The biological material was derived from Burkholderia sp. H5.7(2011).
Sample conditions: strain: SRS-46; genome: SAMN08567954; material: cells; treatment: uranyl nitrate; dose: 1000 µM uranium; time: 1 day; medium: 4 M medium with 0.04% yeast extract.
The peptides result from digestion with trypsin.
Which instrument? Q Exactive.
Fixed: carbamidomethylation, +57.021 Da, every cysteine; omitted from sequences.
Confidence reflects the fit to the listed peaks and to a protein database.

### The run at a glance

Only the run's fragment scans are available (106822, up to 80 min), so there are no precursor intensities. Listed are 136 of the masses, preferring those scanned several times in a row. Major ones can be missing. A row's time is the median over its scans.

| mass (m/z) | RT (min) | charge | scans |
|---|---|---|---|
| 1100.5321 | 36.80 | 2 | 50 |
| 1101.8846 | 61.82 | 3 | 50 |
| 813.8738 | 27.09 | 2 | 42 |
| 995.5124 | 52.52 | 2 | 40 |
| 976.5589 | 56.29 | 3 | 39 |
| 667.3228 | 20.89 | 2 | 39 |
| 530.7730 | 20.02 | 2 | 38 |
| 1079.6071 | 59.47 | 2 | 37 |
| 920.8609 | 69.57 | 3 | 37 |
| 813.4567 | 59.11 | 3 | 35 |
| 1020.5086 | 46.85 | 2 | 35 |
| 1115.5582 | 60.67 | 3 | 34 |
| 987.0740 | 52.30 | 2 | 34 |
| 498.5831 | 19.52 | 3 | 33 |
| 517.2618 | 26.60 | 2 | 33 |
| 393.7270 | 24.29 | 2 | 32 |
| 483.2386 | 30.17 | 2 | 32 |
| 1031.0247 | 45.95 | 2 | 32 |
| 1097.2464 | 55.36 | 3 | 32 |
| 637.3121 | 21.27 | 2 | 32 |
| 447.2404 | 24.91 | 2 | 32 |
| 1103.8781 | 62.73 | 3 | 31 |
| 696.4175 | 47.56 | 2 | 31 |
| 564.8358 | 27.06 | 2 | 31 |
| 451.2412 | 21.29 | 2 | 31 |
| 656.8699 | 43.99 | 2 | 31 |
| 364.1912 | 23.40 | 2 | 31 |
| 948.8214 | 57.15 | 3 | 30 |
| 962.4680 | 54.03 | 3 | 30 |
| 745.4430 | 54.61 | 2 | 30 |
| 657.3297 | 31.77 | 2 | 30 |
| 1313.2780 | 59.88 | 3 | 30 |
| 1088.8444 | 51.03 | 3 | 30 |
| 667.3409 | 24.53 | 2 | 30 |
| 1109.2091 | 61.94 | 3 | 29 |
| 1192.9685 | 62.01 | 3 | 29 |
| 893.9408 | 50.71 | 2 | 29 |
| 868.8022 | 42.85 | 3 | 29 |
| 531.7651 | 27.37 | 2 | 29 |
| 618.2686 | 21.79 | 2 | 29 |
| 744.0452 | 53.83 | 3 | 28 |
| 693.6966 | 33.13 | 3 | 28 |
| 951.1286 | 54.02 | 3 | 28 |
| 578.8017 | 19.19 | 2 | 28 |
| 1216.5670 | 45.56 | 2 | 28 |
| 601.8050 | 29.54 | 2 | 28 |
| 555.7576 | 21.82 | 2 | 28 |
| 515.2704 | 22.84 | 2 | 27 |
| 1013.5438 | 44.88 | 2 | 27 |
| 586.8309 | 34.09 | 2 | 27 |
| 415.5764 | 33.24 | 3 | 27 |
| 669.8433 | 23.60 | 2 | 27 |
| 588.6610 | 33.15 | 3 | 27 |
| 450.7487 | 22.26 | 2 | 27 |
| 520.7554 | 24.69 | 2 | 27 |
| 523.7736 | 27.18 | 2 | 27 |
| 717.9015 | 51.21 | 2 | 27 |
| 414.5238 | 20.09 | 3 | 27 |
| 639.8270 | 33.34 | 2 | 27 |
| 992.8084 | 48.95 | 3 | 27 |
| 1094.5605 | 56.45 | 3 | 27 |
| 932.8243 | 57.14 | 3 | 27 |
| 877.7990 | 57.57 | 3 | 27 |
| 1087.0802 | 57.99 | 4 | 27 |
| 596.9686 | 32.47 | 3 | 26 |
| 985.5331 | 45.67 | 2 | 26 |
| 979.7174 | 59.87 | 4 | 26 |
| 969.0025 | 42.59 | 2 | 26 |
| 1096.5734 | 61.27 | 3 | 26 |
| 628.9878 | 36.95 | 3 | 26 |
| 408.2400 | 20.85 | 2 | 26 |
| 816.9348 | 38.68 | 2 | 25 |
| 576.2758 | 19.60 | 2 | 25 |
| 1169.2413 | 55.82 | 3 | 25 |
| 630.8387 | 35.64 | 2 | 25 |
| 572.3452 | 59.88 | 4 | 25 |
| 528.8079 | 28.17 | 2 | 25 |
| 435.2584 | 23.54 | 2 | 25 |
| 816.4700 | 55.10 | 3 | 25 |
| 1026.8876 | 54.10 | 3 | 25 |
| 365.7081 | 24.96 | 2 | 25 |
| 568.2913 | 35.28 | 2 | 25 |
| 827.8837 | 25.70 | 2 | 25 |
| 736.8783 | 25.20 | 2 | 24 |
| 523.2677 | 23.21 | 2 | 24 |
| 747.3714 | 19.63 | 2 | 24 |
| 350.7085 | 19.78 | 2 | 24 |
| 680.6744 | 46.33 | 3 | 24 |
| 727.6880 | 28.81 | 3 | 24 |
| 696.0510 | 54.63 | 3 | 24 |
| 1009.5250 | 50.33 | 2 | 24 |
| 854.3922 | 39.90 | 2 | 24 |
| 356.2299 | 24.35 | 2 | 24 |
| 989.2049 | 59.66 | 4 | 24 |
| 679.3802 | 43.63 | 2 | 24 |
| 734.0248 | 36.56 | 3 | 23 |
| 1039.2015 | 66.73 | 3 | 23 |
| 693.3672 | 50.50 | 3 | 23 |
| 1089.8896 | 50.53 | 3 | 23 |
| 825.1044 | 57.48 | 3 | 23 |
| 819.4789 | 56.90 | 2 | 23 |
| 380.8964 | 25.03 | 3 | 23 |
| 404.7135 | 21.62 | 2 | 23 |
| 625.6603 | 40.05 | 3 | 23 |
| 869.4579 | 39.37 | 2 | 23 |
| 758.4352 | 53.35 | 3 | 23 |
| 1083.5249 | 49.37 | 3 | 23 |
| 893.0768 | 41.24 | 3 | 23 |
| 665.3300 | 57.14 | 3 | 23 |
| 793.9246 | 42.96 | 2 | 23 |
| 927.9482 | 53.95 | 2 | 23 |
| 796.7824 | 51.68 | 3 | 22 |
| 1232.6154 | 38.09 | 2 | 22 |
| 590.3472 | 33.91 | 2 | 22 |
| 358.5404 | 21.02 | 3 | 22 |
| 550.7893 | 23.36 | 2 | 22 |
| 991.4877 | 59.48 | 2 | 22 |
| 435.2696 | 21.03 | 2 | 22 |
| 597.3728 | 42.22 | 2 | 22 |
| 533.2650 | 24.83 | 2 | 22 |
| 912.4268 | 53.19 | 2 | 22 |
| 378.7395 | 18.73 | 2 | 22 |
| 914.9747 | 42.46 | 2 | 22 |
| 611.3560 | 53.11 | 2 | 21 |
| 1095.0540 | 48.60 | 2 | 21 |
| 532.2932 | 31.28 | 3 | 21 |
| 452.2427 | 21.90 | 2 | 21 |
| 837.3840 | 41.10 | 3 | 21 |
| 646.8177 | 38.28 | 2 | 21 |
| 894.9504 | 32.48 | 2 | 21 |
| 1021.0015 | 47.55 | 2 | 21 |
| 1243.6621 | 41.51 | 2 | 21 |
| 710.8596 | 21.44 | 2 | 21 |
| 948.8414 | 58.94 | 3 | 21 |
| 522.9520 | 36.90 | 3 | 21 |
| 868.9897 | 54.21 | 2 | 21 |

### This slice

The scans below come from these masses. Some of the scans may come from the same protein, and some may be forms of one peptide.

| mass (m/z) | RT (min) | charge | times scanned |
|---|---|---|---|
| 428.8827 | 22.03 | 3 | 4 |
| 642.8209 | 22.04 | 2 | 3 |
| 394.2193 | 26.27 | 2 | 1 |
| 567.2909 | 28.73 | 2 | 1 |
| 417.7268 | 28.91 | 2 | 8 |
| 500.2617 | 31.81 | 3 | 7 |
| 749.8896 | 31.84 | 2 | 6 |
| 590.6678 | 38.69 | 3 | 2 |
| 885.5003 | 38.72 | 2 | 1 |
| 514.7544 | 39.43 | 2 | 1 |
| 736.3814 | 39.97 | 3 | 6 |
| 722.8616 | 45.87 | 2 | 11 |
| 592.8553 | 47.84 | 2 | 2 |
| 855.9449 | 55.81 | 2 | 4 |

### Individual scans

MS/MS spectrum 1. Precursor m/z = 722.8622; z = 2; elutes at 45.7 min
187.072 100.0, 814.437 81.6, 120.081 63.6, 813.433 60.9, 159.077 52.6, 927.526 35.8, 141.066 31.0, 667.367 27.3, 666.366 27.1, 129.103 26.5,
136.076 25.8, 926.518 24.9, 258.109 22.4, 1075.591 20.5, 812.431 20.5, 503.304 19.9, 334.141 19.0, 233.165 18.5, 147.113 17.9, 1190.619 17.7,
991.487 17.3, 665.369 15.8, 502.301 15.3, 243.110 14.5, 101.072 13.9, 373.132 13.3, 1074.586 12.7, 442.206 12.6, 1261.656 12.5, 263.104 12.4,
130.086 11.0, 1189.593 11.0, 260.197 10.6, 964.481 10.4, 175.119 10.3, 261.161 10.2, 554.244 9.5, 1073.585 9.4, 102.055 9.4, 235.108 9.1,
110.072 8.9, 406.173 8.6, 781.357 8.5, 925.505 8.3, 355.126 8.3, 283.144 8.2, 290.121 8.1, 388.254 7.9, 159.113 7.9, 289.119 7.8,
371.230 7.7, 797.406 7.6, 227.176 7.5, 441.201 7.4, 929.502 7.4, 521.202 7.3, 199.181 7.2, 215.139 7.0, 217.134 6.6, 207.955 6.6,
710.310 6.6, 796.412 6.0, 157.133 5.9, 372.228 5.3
Ion assignments: -
Best hit: no confident match

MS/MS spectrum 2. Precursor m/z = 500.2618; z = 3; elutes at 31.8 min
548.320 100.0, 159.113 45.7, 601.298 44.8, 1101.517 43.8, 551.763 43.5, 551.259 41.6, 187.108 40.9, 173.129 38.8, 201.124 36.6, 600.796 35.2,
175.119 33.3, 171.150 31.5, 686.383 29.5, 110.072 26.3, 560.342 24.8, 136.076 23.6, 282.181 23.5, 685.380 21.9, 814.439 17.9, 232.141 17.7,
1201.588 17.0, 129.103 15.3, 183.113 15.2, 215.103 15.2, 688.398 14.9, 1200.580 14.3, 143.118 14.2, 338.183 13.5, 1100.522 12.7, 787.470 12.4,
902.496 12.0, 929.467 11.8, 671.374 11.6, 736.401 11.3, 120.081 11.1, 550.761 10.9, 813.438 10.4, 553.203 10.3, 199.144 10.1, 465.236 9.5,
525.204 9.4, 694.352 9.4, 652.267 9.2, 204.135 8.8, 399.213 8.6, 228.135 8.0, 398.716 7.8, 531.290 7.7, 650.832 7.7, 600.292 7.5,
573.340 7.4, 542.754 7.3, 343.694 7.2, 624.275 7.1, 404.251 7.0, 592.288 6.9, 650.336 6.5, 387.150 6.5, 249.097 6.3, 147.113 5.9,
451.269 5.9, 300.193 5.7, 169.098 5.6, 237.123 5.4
Ion assignments: 548.320 -> y4, 173.129 -> a2, 201.124 -> b2, 175.119 -> y1, 110.072 -> imm(H), 136.076 -> imm(Y), 282.181 -> b3-H2O, 685.380 -> y5, 183.113 -> b2-H2O, 338.183 -> y2, 1100.522 -> y9, 550.761 -> y9++, 813.438 -> y6, 531.290 -> y4-NH3, 600.292 -> y10++, 387.150 -> internal VGDD, 451.269 -> y3, 300.193 -> b3
Best hit: ISVVGDDQHPLYR [99%]
Source protein: Glutathione peroxidase (WT26_01640, A0A1B4PLG9, Burkholderia cepacia)

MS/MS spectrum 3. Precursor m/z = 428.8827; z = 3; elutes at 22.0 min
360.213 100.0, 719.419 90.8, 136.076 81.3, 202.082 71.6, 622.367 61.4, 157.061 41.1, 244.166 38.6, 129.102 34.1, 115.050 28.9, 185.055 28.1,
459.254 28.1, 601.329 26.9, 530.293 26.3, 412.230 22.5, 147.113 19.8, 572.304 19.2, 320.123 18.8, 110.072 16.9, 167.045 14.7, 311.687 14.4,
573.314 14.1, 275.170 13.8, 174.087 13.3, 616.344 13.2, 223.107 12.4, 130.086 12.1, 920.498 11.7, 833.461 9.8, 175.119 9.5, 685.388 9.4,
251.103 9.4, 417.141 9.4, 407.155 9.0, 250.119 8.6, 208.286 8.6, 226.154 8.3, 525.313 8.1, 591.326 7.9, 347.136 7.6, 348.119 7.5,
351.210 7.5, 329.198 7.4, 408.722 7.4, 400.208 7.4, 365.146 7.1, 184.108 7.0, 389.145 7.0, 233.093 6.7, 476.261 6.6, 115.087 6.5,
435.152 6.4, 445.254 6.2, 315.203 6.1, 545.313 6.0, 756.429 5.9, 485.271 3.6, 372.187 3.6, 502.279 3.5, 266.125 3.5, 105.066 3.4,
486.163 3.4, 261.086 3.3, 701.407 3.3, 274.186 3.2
Ion assignments: 360.213 -> y7++, 719.419 -> y7, 136.076 -> imm(Y), 202.082 -> b2, 622.367 -> y6, 129.102 -> y1-H2O, 185.055 -> b2-NH3, 412.230 -> y4, 147.113 -> y1, 110.072 -> imm(H), 311.687 -> y6++, 573.314 -> internal PPIHGA, 275.170 -> y3, 174.087 -> a2, 223.107 -> internal YS-CO, 130.086 -> y1-NH3, 920.498 -> y9, 833.461 -> y8, 251.103 -> internal YS, 525.313 -> y5, 347.136 -> b3-H2O, 348.119 -> b3-NH3, 408.722 -> y8-NH3++, 365.146 -> b3, 233.093 -> internal YS-H2O, 476.261 -> internal PIHGA, 435.152 -> b4-NH3, 445.254 -> internal PPIH, 502.279 -> internal PPIHG, 266.125 -> internal HGA
Best hit: SNYSNPPIHGAK [99%]
Source protein: Aminotransferase (WK53_17615, A0AAW3N6J9, Burkholderia ubonensis)
Another precursor seems to contribute: VTKGDALAAGSAPK, 3+, precursor 429.24. Ions: 244.166 -> y2, 315.203 -> y3, 459.254 -> y5, 530.293 -> y6, 572.304 -> b6, 601.329 -> y7, 685.388 -> b7, 756.429 -> b8

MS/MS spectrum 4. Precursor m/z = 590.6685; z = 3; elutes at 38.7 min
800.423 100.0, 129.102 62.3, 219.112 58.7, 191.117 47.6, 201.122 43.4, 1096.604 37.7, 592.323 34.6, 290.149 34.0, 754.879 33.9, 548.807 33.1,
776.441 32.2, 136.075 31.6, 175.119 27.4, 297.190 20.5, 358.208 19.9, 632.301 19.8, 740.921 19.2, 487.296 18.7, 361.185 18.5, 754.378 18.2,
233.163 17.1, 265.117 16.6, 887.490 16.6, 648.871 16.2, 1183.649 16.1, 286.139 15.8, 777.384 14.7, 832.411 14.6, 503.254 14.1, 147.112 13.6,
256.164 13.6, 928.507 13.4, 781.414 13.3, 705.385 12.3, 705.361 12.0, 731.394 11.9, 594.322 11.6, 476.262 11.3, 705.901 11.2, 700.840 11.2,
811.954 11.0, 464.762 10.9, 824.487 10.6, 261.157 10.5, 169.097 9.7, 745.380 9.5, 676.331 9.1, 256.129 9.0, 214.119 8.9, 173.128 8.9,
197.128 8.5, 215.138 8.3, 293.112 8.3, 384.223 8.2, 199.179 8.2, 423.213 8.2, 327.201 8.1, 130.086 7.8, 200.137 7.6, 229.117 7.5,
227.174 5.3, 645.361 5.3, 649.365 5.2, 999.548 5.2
Ion assignments: 800.423 -> y7, 219.112 -> b2, 191.117 -> a2, 201.122 -> internal LS, 1096.604 -> y10, 592.323 -> y11++, 290.149 -> b3, 548.807 -> y10++, 776.441 -> y15++, 175.119 -> y1, 297.190 -> internal PAK, 740.921 -> y14++, 487.296 -> y4, 361.185 -> b4, 648.871 -> y12++, 1183.649 -> y11, 256.164 -> internal AAI, 928.507 -> y8, 811.954 -> y16++, 464.762 -> y8++, 169.097 -> internal PA, 256.129 -> internal SPA, 214.119 -> internal AAA, 173.128 -> internal LS-CO, 384.223 -> internal SPAK, 199.179 -> internal IL-CO, 327.201 -> internal KPT, 200.137 -> internal AK, 227.174 -> internal IL, 999.548 -> y9
Best hit: FAAAILSPAKPTDALQR [99%]
Source protein: DUF1778 domain-containing protein (WJ35_16030, A0A1B4LHB5, Burkholderia ubonensis)

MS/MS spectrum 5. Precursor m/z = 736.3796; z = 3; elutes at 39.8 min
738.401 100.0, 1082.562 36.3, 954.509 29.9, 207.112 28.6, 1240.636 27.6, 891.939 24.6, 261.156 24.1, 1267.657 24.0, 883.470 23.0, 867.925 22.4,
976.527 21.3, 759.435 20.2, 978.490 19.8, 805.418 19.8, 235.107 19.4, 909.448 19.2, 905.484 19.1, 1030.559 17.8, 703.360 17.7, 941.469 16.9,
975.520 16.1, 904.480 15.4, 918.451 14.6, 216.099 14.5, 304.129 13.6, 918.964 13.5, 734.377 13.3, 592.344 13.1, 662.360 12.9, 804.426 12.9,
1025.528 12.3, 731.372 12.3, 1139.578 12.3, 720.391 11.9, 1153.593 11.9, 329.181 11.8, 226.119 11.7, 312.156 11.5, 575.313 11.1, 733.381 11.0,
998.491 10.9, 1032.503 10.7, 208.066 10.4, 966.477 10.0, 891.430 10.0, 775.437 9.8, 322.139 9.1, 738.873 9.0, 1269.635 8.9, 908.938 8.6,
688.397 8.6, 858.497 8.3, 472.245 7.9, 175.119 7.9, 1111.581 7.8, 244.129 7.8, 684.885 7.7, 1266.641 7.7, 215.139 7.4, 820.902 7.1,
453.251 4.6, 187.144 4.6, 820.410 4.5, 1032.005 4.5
Ion assignments: -
Best hit: none found

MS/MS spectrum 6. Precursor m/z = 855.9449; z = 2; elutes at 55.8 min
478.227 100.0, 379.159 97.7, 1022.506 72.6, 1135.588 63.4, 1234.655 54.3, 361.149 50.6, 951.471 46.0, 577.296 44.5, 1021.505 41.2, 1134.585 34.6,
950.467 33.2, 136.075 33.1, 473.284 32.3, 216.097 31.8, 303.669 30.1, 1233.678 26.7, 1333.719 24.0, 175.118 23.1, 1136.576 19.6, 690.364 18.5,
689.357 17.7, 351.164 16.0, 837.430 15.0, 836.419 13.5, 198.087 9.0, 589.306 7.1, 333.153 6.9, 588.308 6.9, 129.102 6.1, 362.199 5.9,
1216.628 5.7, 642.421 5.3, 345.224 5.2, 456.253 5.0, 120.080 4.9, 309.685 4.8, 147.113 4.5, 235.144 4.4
Ion assignments: 478.227 -> b4, 379.159 -> b3, 361.149 -> b3-H2O, 577.296 -> b5, 1021.505 -> y9, 1134.585 -> y10, 950.467 -> y8, 136.075 -> imm(Y), 473.284 -> y4, 216.097 -> b2, 175.118 -> y1, 689.357 -> y6, 351.164 -> a3, 836.419 -> y7, 198.087 -> b2-H2O, 333.153 -> internal ANF, 588.308 -> y5, 1216.628 -> y11-NH3, 345.224 -> y3, 456.253 -> y4-NH3, 120.080 -> imm(F)
Best hit: (+43.01)-ATYVVLANFTDQGIR [90%]
Source protein: GYD family protein (WT26_18250, A0A1B4PUX2, Burkholderia cepacia)

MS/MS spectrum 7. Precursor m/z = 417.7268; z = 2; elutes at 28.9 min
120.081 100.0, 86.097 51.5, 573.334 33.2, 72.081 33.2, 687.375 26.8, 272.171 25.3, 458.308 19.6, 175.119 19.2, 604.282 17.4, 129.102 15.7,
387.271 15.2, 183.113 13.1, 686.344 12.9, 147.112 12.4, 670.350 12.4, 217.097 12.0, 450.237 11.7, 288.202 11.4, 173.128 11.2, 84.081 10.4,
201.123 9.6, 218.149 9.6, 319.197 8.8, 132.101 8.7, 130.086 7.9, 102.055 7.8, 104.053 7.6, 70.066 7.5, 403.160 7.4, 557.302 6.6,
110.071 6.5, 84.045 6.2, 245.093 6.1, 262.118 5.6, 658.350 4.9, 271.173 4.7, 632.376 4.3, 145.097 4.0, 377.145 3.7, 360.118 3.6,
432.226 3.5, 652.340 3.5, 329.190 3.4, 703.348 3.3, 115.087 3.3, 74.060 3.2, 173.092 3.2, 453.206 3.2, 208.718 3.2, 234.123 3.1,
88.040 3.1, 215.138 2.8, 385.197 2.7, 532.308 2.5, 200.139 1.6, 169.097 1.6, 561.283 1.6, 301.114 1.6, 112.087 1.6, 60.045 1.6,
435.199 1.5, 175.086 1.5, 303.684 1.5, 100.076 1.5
Ion assignments: -
Best hit: no confident match

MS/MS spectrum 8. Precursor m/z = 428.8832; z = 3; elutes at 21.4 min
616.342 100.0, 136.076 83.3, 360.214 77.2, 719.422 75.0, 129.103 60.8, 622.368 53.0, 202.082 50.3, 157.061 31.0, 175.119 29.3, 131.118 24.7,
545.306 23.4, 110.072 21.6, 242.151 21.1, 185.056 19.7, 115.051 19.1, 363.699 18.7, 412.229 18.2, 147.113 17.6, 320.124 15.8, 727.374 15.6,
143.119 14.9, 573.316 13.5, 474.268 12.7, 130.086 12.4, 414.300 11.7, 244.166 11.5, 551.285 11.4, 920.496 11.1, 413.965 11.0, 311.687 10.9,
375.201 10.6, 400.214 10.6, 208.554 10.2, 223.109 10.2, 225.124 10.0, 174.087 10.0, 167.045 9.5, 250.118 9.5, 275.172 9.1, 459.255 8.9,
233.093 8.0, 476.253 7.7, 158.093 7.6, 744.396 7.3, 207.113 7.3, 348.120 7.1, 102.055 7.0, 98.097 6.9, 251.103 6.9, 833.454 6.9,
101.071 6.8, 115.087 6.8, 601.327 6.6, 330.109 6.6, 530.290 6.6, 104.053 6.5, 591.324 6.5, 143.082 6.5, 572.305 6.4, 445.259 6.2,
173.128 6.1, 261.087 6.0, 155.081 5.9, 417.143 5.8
The same precursor as scan 3. Recurring here: scan 3's y1, y3, y4, y6, y6++, y7, y7++ and y9.
Ion assignments: 136.076 -> imm(Y), 360.214 -> y7++, 719.422 -> y7, 129.103 -> y1-H2O, 622.368 -> y6, 202.082 -> b2, 110.072 -> imm(H), 185.056 -> b2-NH3, 412.229 -> y4, 147.113 -> y1, 573.316 -> internal PPIHGA, 130.086 -> y1-NH3, 920.496 -> y9, 311.687 -> y6++, 223.109 -> internal YS-CO, 174.087 -> a2, 275.172 -> y3, 233.093 -> internal YS-H2O, 348.120 -> b3-NH3, 251.103 -> internal YS, 445.259 -> internal PPIH
Best hit: SNYSNPPIHGAK [99%]
Source protein: Aminotransferase (WK53_17615, A0AAW3N6J9, Burkholderia ubonensis)
Another precursor seems to contribute: VTKGDALAAGSAPK, 3+, precursor 429.24. Ions: 244.166 -> y2, 459.255 -> y5, 530.290 -> y6, 572.305 -> b6, 601.327 -> y7

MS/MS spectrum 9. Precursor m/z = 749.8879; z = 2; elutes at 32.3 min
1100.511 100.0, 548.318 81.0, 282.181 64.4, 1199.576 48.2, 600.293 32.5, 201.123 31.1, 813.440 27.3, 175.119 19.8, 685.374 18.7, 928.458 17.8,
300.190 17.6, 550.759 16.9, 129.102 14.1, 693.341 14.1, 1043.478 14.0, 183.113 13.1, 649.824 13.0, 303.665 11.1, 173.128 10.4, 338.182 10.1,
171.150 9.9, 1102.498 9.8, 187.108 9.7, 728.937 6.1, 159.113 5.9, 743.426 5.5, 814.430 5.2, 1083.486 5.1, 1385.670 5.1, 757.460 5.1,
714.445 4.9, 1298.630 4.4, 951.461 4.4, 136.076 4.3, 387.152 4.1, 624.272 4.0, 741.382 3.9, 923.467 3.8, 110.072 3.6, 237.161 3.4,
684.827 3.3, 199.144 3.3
The same neutral mass as scan 2, at another charge and at about the same time. Shared peaks include that scan's y1, y2, y4, y5, y6, y9, y9++ and y10++.
Ion assignments: 1100.511 -> y9, 548.318 -> y4, 282.181 -> b3-H2O, 1199.576 -> y10, 600.293 -> y10++, 201.123 -> b2, 813.440 -> y6, 175.119 -> y1, 685.374 -> y5, 928.458 -> y7, 300.190 -> b3, 550.759 -> y9++, 693.341 -> y12++, 1043.478 -> y8, 183.113 -> b2-H2O, 649.824 -> y11++, 173.128 -> a2, 338.182 -> y2, 171.150 -> internal VV-CO, 187.108 -> internal SV, 159.113 -> internal SV-CO, 1083.486 -> y9-NH3, 1385.670 -> y12, 1298.630 -> y11, 951.461 -> b9, 136.076 -> imm(Y), 387.152 -> internal VGDD, 741.382 -> precursor-NH3++, 110.072 -> imm(H), 684.827 -> y12-NH3++, 199.144 -> internal VV
Best hit: ISVVGDDQHPLYR [99%]
Source protein: Glutathione peroxidase (WT26_01640, A0A1B4PLG9, Burkholderia cepacia)

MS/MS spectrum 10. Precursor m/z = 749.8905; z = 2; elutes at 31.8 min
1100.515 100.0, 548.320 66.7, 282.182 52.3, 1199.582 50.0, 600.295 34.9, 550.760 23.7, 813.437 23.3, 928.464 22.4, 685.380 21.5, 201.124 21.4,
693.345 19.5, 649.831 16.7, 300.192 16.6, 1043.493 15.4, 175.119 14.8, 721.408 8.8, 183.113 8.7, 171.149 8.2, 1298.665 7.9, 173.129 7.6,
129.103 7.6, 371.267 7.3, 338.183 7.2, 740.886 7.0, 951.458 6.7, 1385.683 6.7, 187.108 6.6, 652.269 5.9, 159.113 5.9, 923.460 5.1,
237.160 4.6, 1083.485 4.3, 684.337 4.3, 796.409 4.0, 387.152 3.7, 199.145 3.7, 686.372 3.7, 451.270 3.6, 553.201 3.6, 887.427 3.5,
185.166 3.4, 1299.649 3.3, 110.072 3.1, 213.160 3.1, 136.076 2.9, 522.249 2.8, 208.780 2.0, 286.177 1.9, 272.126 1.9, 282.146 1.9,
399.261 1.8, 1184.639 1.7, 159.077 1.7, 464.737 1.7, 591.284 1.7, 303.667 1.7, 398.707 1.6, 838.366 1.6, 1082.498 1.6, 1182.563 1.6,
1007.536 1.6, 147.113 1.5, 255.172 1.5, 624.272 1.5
The same neutral mass as scan 2, in a different charge state and at about the same time. Recurring here: scan 2's y2, y3, y4, y5, y6, y9, y9++ and y10++.
Ion assignments: 1100.515 -> y9, 548.320 -> y4, 282.182 -> b3-H2O, 1199.582 -> y10, 600.295 -> y10++, 550.760 -> y9++, 813.437 -> y6, 928.464 -> y7, 685.380 -> y5, 201.124 -> b2, 693.345 -> y12++, 649.831 -> y11++, 300.192 -> b3, 1043.493 -> y8, 175.119 -> y1, 183.113 -> b2-H2O, 171.149 -> internal VV-CO, 173.129 -> a2, 371.267 -> a4, 338.183 -> y2, 740.886 -> precursor-H2O++, 951.458 -> b9, 1385.683 -> y12, 187.108 -> internal SV, 159.113 -> internal SV-CO, 923.460 -> a9, 1083.485 -> y9-NH3, 684.337 -> y12-H2O++, 796.409 -> y6-NH3, 387.152 -> internal VGDD, 199.145 -> internal VV, 451.270 -> y3, 110.072 -> imm(H), 136.076 -> imm(Y), 522.249 -> y8++, 286.177 -> internal SVV, 272.126 -> internal VGD, 399.261 -> b4, 464.737 -> y7++, 591.284 -> y10-H2O++, 398.707 -> y6-NH3++, 1082.498 -> y9-H2O, 1182.563 -> y10-NH3
Best hit: ISVVGDDQHPLYR [99%]
Source protein: Glutathione peroxidase (WT26_01640, A0A1B4PLG9, Burkholderia cepacia)

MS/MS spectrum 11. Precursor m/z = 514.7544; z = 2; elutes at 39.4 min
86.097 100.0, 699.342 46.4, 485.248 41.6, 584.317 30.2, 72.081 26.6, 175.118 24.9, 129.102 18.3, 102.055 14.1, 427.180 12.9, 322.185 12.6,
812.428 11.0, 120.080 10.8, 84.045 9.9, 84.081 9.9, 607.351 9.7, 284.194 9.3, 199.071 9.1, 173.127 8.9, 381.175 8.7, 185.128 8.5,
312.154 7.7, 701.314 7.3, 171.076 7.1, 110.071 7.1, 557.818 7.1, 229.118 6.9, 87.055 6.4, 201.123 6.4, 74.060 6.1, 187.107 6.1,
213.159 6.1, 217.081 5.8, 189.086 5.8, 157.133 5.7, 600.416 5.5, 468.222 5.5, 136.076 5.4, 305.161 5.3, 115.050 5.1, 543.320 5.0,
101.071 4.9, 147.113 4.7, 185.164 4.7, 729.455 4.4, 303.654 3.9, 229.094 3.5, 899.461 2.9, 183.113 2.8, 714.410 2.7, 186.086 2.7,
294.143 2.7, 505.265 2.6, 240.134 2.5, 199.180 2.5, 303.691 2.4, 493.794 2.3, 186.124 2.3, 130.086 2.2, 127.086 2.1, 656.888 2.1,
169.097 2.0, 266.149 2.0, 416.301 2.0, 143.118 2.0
Ion assignments: 86.097 -> imm(L/I), 699.342 -> y5, 485.248 -> y3, 584.317 -> y4, 72.081 -> imm(V), 175.118 -> y1, 102.055 -> a1, 427.180 -> b4-H2O, 322.185 -> y2, 812.428 -> y6, 120.080 -> imm(F), 84.045 -> imm(E-H2O), 199.071 -> b2-H2O, 173.127 -> internal SL-CO, 312.154 -> b3-H2O, 229.118 -> internal LD, 201.123 -> internal SL, 217.081 -> b2, 189.086 -> a2, 468.222 -> y3-NH3, 136.076 -> imm(Y), 305.161 -> y2-NH3, 899.461 -> y7, 183.113 -> internal SL-H2O
Best hit: ESLDVYFR [99%]
Source protein: Putative Fis-like DNA-binding protein (fis, A0A081UZX8, Burkholderia cepacia)

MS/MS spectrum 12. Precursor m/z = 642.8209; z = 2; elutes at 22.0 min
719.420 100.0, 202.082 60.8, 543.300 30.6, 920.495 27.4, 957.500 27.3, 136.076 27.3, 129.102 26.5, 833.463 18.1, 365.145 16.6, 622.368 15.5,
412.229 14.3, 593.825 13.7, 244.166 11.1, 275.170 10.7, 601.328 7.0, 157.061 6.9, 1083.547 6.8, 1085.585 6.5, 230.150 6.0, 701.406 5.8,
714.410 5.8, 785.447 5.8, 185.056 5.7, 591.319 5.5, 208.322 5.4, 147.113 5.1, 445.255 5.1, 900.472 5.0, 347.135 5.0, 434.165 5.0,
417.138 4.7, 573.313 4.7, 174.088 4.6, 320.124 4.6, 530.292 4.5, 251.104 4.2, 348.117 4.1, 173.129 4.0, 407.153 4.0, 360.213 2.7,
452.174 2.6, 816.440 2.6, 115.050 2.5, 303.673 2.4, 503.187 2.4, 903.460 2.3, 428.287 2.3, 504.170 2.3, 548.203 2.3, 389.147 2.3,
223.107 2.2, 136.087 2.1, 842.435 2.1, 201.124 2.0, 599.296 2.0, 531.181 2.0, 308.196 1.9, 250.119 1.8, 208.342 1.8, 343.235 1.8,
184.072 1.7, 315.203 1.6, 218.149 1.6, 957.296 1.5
The same neutral mass as scan 8, at another charge. Shared peaks include that scan's b2, y1, y3, y4, y6, y7, y7++ and y9.
Ion assignments: 719.420 -> y7, 202.082 -> b2, 920.495 -> y9, 136.076 -> imm(Y), 129.102 -> y1-H2O, 833.463 -> y8, 365.145 -> b3, 622.368 -> y6, 412.229 -> y4, 275.170 -> y3, 1083.547 -> y10, 185.056 -> b2-NH3, 147.113 -> y1, 445.255 -> internal PPIH, 347.135 -> b3-H2O, 434.165 -> b4-H2O, 573.313 -> internal PPIHGA, 174.088 -> a2, 251.104 -> internal YS, 348.117 -> b3-NH3, 360.213 -> y7++, 452.174 -> b4, 816.440 -> y8-NH3, 903.460 -> y9-NH3, 548.203 -> b5-H2O, 223.107 -> internal YS-CO, 201.124 -> y2-NH3, 599.296 -> y11++, 308.196 -> internal PPI, 184.072 -> b2-H2O, 218.149 -> y2
Best hit: SNYSNPPIHGAK [99%]
Source protein: Aminotransferase (WK53_17615, A0AAW3N6J9, Burkholderia ubonensis)
Another precursor seems to contribute: VTKGDALAAGSAPK, 2+, precursor 643.36. Ions: 244.166 -> y2, 315.203 -> y3, 530.292 -> y6, 601.328 -> y7, 714.410 -> y8, 785.447 -> y9, 900.472 -> y10, 957.500 -> y11

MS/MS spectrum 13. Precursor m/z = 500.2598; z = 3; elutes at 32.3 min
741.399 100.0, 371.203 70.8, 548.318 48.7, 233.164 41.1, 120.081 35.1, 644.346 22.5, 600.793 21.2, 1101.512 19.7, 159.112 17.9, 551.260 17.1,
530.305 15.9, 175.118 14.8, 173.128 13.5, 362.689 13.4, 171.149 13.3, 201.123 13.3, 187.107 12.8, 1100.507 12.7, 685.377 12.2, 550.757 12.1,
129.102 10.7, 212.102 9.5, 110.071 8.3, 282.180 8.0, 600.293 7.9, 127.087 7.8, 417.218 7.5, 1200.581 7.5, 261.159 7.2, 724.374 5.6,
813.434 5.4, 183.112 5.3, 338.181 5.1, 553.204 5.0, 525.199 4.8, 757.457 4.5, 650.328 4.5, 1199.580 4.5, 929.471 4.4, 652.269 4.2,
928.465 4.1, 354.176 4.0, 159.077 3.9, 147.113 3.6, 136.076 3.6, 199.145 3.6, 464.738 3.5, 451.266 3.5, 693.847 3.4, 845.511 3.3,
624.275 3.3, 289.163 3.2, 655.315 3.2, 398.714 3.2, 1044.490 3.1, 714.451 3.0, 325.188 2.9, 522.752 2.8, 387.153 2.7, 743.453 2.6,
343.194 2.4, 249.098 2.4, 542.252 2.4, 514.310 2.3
Same neutral mass as scan 9, at another charge and at about the same time. The peaks in common include that scan's y4, y5, y6, y7, y9, y9++, y10 and y10++.
Ion assignments: 548.318 -> y4, 530.305 -> y4-H2O, 175.118 -> y1, 173.128 -> a2, 201.123 -> b2, 1100.507 -> y9, 685.377 -> y5, 550.757 -> y9++, 110.071 -> imm(H), 282.180 -> b3-H2O, 600.293 -> y10++, 813.434 -> y6, 183.112 -> b2-H2O, 338.181 -> y2, 1199.580 -> y10, 929.471 -> y7 isotope, 928.465 -> y7, 136.076 -> imm(Y), 464.738 -> y7++, 451.266 -> y3, 387.153 -> internal VGDD, 343.194 -> y5++, 542.252 -> y9-NH3++
Best hit: ISVVGDDQHPLYR [99%]
Source protein: Glutathione peroxidase (WT26_01640, A0A1B4PLG9, Burkholderia cepacia)

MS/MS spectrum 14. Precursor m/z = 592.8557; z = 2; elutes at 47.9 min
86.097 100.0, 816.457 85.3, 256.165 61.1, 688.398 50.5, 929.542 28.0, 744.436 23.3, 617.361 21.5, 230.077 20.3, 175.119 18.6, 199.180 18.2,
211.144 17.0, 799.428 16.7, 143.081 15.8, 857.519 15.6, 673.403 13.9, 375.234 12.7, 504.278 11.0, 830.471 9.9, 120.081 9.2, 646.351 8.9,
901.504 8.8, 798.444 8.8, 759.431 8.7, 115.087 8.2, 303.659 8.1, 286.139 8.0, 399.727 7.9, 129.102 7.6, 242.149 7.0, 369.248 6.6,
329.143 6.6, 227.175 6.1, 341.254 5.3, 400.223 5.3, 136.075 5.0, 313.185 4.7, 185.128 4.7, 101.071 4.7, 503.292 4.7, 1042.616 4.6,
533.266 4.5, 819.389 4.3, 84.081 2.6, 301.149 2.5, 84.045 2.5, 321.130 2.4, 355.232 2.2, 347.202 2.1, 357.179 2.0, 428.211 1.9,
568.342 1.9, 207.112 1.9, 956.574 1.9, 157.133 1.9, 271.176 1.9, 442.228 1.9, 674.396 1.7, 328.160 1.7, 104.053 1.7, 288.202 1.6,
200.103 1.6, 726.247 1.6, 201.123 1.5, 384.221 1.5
Ion assignments: 86.097 -> imm(L/I), 816.457 -> y7, 256.165 -> b3, 688.398 -> y6, 929.542 -> y8, 617.361 -> y5, 175.119 -> y1, 199.180 -> internal LI-CO, 799.428 -> y7-NH3, 143.081 -> b2, 375.234 -> y3, 504.278 -> y4, 798.444 -> y7-H2O, 115.087 -> a2, 399.727 -> y7-H2O++, 242.149 -> internal IQ, 369.248 -> b4, 227.175 -> internal LI, 341.254 -> a4, 400.223 -> y7-NH3++, 313.185 -> internal IQA, 185.128 -> internal AL, 101.071 -> imm(Q), 1042.616 -> y9, 84.045 -> imm(E-H2O), 355.232 -> internal LIQ, 568.342 -> b6, 157.133 -> internal AL-CO, 271.176 -> y2-NH3, 442.228 -> internal QALE, 288.202 -> y2, 200.103 -> internal QA, 201.123 -> internal SI
Best hit: AALIQALESIR [99%]
Source protein: Amino acid ABC transporter substrate-binding protein (DF015_19175, A0AB74D4H8, Burkholderia ubonensis)

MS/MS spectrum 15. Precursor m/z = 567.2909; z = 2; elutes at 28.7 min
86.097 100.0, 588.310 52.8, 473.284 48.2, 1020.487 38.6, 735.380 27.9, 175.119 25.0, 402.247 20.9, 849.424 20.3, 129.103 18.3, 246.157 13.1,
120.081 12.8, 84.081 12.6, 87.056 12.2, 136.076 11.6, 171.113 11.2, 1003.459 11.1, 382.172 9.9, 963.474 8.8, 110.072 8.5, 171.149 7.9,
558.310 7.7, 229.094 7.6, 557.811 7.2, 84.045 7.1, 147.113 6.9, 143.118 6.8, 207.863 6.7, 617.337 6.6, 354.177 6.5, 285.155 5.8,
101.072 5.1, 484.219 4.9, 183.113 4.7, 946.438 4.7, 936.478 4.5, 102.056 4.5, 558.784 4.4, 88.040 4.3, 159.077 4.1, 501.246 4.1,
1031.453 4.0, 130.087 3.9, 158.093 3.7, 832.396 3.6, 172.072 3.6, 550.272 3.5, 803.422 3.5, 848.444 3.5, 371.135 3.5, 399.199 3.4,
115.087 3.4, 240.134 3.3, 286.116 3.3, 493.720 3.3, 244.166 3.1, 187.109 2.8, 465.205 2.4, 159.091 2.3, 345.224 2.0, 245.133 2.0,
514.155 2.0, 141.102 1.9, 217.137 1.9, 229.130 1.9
Ion assignments: 86.097 -> imm(L/I), 588.310 -> y6, 473.284 -> y5, 1020.487 -> y10, 735.380 -> y7, 175.119 -> y1, 402.247 -> y4, 849.424 -> y8, 246.157 -> y2, 120.081 -> imm(F), 87.056 -> imm(N), 171.113 -> b2, 1003.459 -> y10-NH3, 382.172 -> b4-NH3, 963.474 -> y9, 229.094 -> internal NN, 143.118 -> a2, 285.155 -> b3, 946.438 -> y9-NH3, 88.040 -> imm(D), 158.093 -> y1-NH3, 832.396 -> y8-NH3, 172.072 -> internal GN, 399.199 -> b4, 286.116 -> internal GNN, 345.224 -> y3, 229.130 -> y2-NH3
Best hit: IGNNFDAGVAR [99%]
Source protein: Hydrolase (VL15_20330, A0A0J5WS09, Burkholderia cepacia)

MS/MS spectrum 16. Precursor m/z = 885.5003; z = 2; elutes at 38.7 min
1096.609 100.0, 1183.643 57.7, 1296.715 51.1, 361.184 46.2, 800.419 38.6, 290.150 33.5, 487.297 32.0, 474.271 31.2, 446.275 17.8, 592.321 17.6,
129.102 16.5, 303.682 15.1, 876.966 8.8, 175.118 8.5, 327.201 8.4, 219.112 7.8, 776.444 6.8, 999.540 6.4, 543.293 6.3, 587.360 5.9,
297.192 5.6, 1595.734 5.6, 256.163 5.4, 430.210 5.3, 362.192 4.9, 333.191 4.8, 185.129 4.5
Same neutral mass as scan 4, at another charge and at about the same time. The peaks in common include scan 4's y1, y4, y7, y9, y10, y11, y11++ and y15++.
Ion assignments: 1096.609 -> y10, 1183.643 -> y11, 1296.715 -> y12, 361.184 -> b4, 800.419 -> y7, 290.150 -> b3, 487.297 -> y4, 474.271 -> b5, 446.275 -> a5, 592.321 -> y11++, 175.118 -> y1, 327.201 -> internal KPT, 219.112 -> b2, 776.444 -> y15++, 999.540 -> y9, 587.360 -> b6, 297.192 -> internal PAK, 256.163 -> internal AAI, 333.191 -> a4, 185.129 -> internal AI
Best hit: FAAAILSPAKPTDALQR [99%]
Source protein: DUF1778 domain-containing protein (WJ35_16030, A0A1B4LHB5, Burkholderia ubonensis)

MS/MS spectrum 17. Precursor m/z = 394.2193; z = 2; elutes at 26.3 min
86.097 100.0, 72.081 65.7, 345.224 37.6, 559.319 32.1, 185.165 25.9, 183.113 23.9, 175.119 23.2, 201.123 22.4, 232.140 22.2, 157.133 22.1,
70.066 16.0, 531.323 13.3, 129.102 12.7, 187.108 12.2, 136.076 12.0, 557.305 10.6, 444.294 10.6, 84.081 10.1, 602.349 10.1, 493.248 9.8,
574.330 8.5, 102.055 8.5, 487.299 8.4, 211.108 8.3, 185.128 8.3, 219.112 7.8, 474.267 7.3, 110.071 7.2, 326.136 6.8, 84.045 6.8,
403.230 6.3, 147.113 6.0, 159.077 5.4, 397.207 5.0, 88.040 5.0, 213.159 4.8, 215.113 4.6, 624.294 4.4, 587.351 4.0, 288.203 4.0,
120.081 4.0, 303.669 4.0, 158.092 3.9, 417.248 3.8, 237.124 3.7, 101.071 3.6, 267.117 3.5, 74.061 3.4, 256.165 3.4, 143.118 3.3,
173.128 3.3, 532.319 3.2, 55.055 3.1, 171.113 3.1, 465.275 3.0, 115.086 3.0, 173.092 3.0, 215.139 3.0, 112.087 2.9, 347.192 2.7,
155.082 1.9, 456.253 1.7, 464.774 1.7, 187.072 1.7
Ion assignments: -
Best hit: not identified

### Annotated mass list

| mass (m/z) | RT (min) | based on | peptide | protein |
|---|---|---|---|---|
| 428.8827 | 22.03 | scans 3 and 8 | SNYSNPPIHGAK | Aminotransferase (A0AAW3N6J9) |
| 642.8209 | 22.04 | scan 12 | SNYSNPPIHGAK | Aminotransferase (A0AAW3N6J9) |
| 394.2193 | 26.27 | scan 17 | unknown | - |
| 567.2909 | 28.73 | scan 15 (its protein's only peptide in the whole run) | IGNNFDAGVAR | Hydrolase (A0A0J5WS09) (rests on one peptide) |
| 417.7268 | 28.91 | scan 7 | unknown | - |
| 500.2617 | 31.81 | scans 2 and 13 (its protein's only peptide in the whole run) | ISVVGDDQHPLYR | Glutathione peroxidase (A0A1B4PLG9) (rests on one peptide) |
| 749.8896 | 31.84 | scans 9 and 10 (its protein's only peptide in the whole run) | ISVVGDDQHPLYR | Glutathione peroxidase (A0A1B4PLG9) (rests on one peptide) |
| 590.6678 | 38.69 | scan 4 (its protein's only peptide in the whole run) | FAAAILSPAKPTDALQR | DUF1778 domain-containing protein (A0A1B4LHB5) (rests on one peptide) |
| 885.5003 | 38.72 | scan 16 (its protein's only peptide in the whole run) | FAAAILSPAKPTDALQR | DUF1778 domain-containing protein (A0A1B4LHB5) (rests on one peptide) |
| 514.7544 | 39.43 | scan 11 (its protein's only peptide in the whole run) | ESLDVYFR | fis (rests on one peptide) |
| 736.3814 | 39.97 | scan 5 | unknown | - |
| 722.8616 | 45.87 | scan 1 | unknown | - |
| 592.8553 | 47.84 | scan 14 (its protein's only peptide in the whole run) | AALIQALESIR | Amino acid ABC transporter substrate-binding protein (A0AB74D4H8) (rests on one peptide) |
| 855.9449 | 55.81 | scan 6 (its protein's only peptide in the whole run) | (+43.01)-ATYVVLANFTDQGIR | GYD family protein (A0A1B4PUX2) (rests on one peptide) |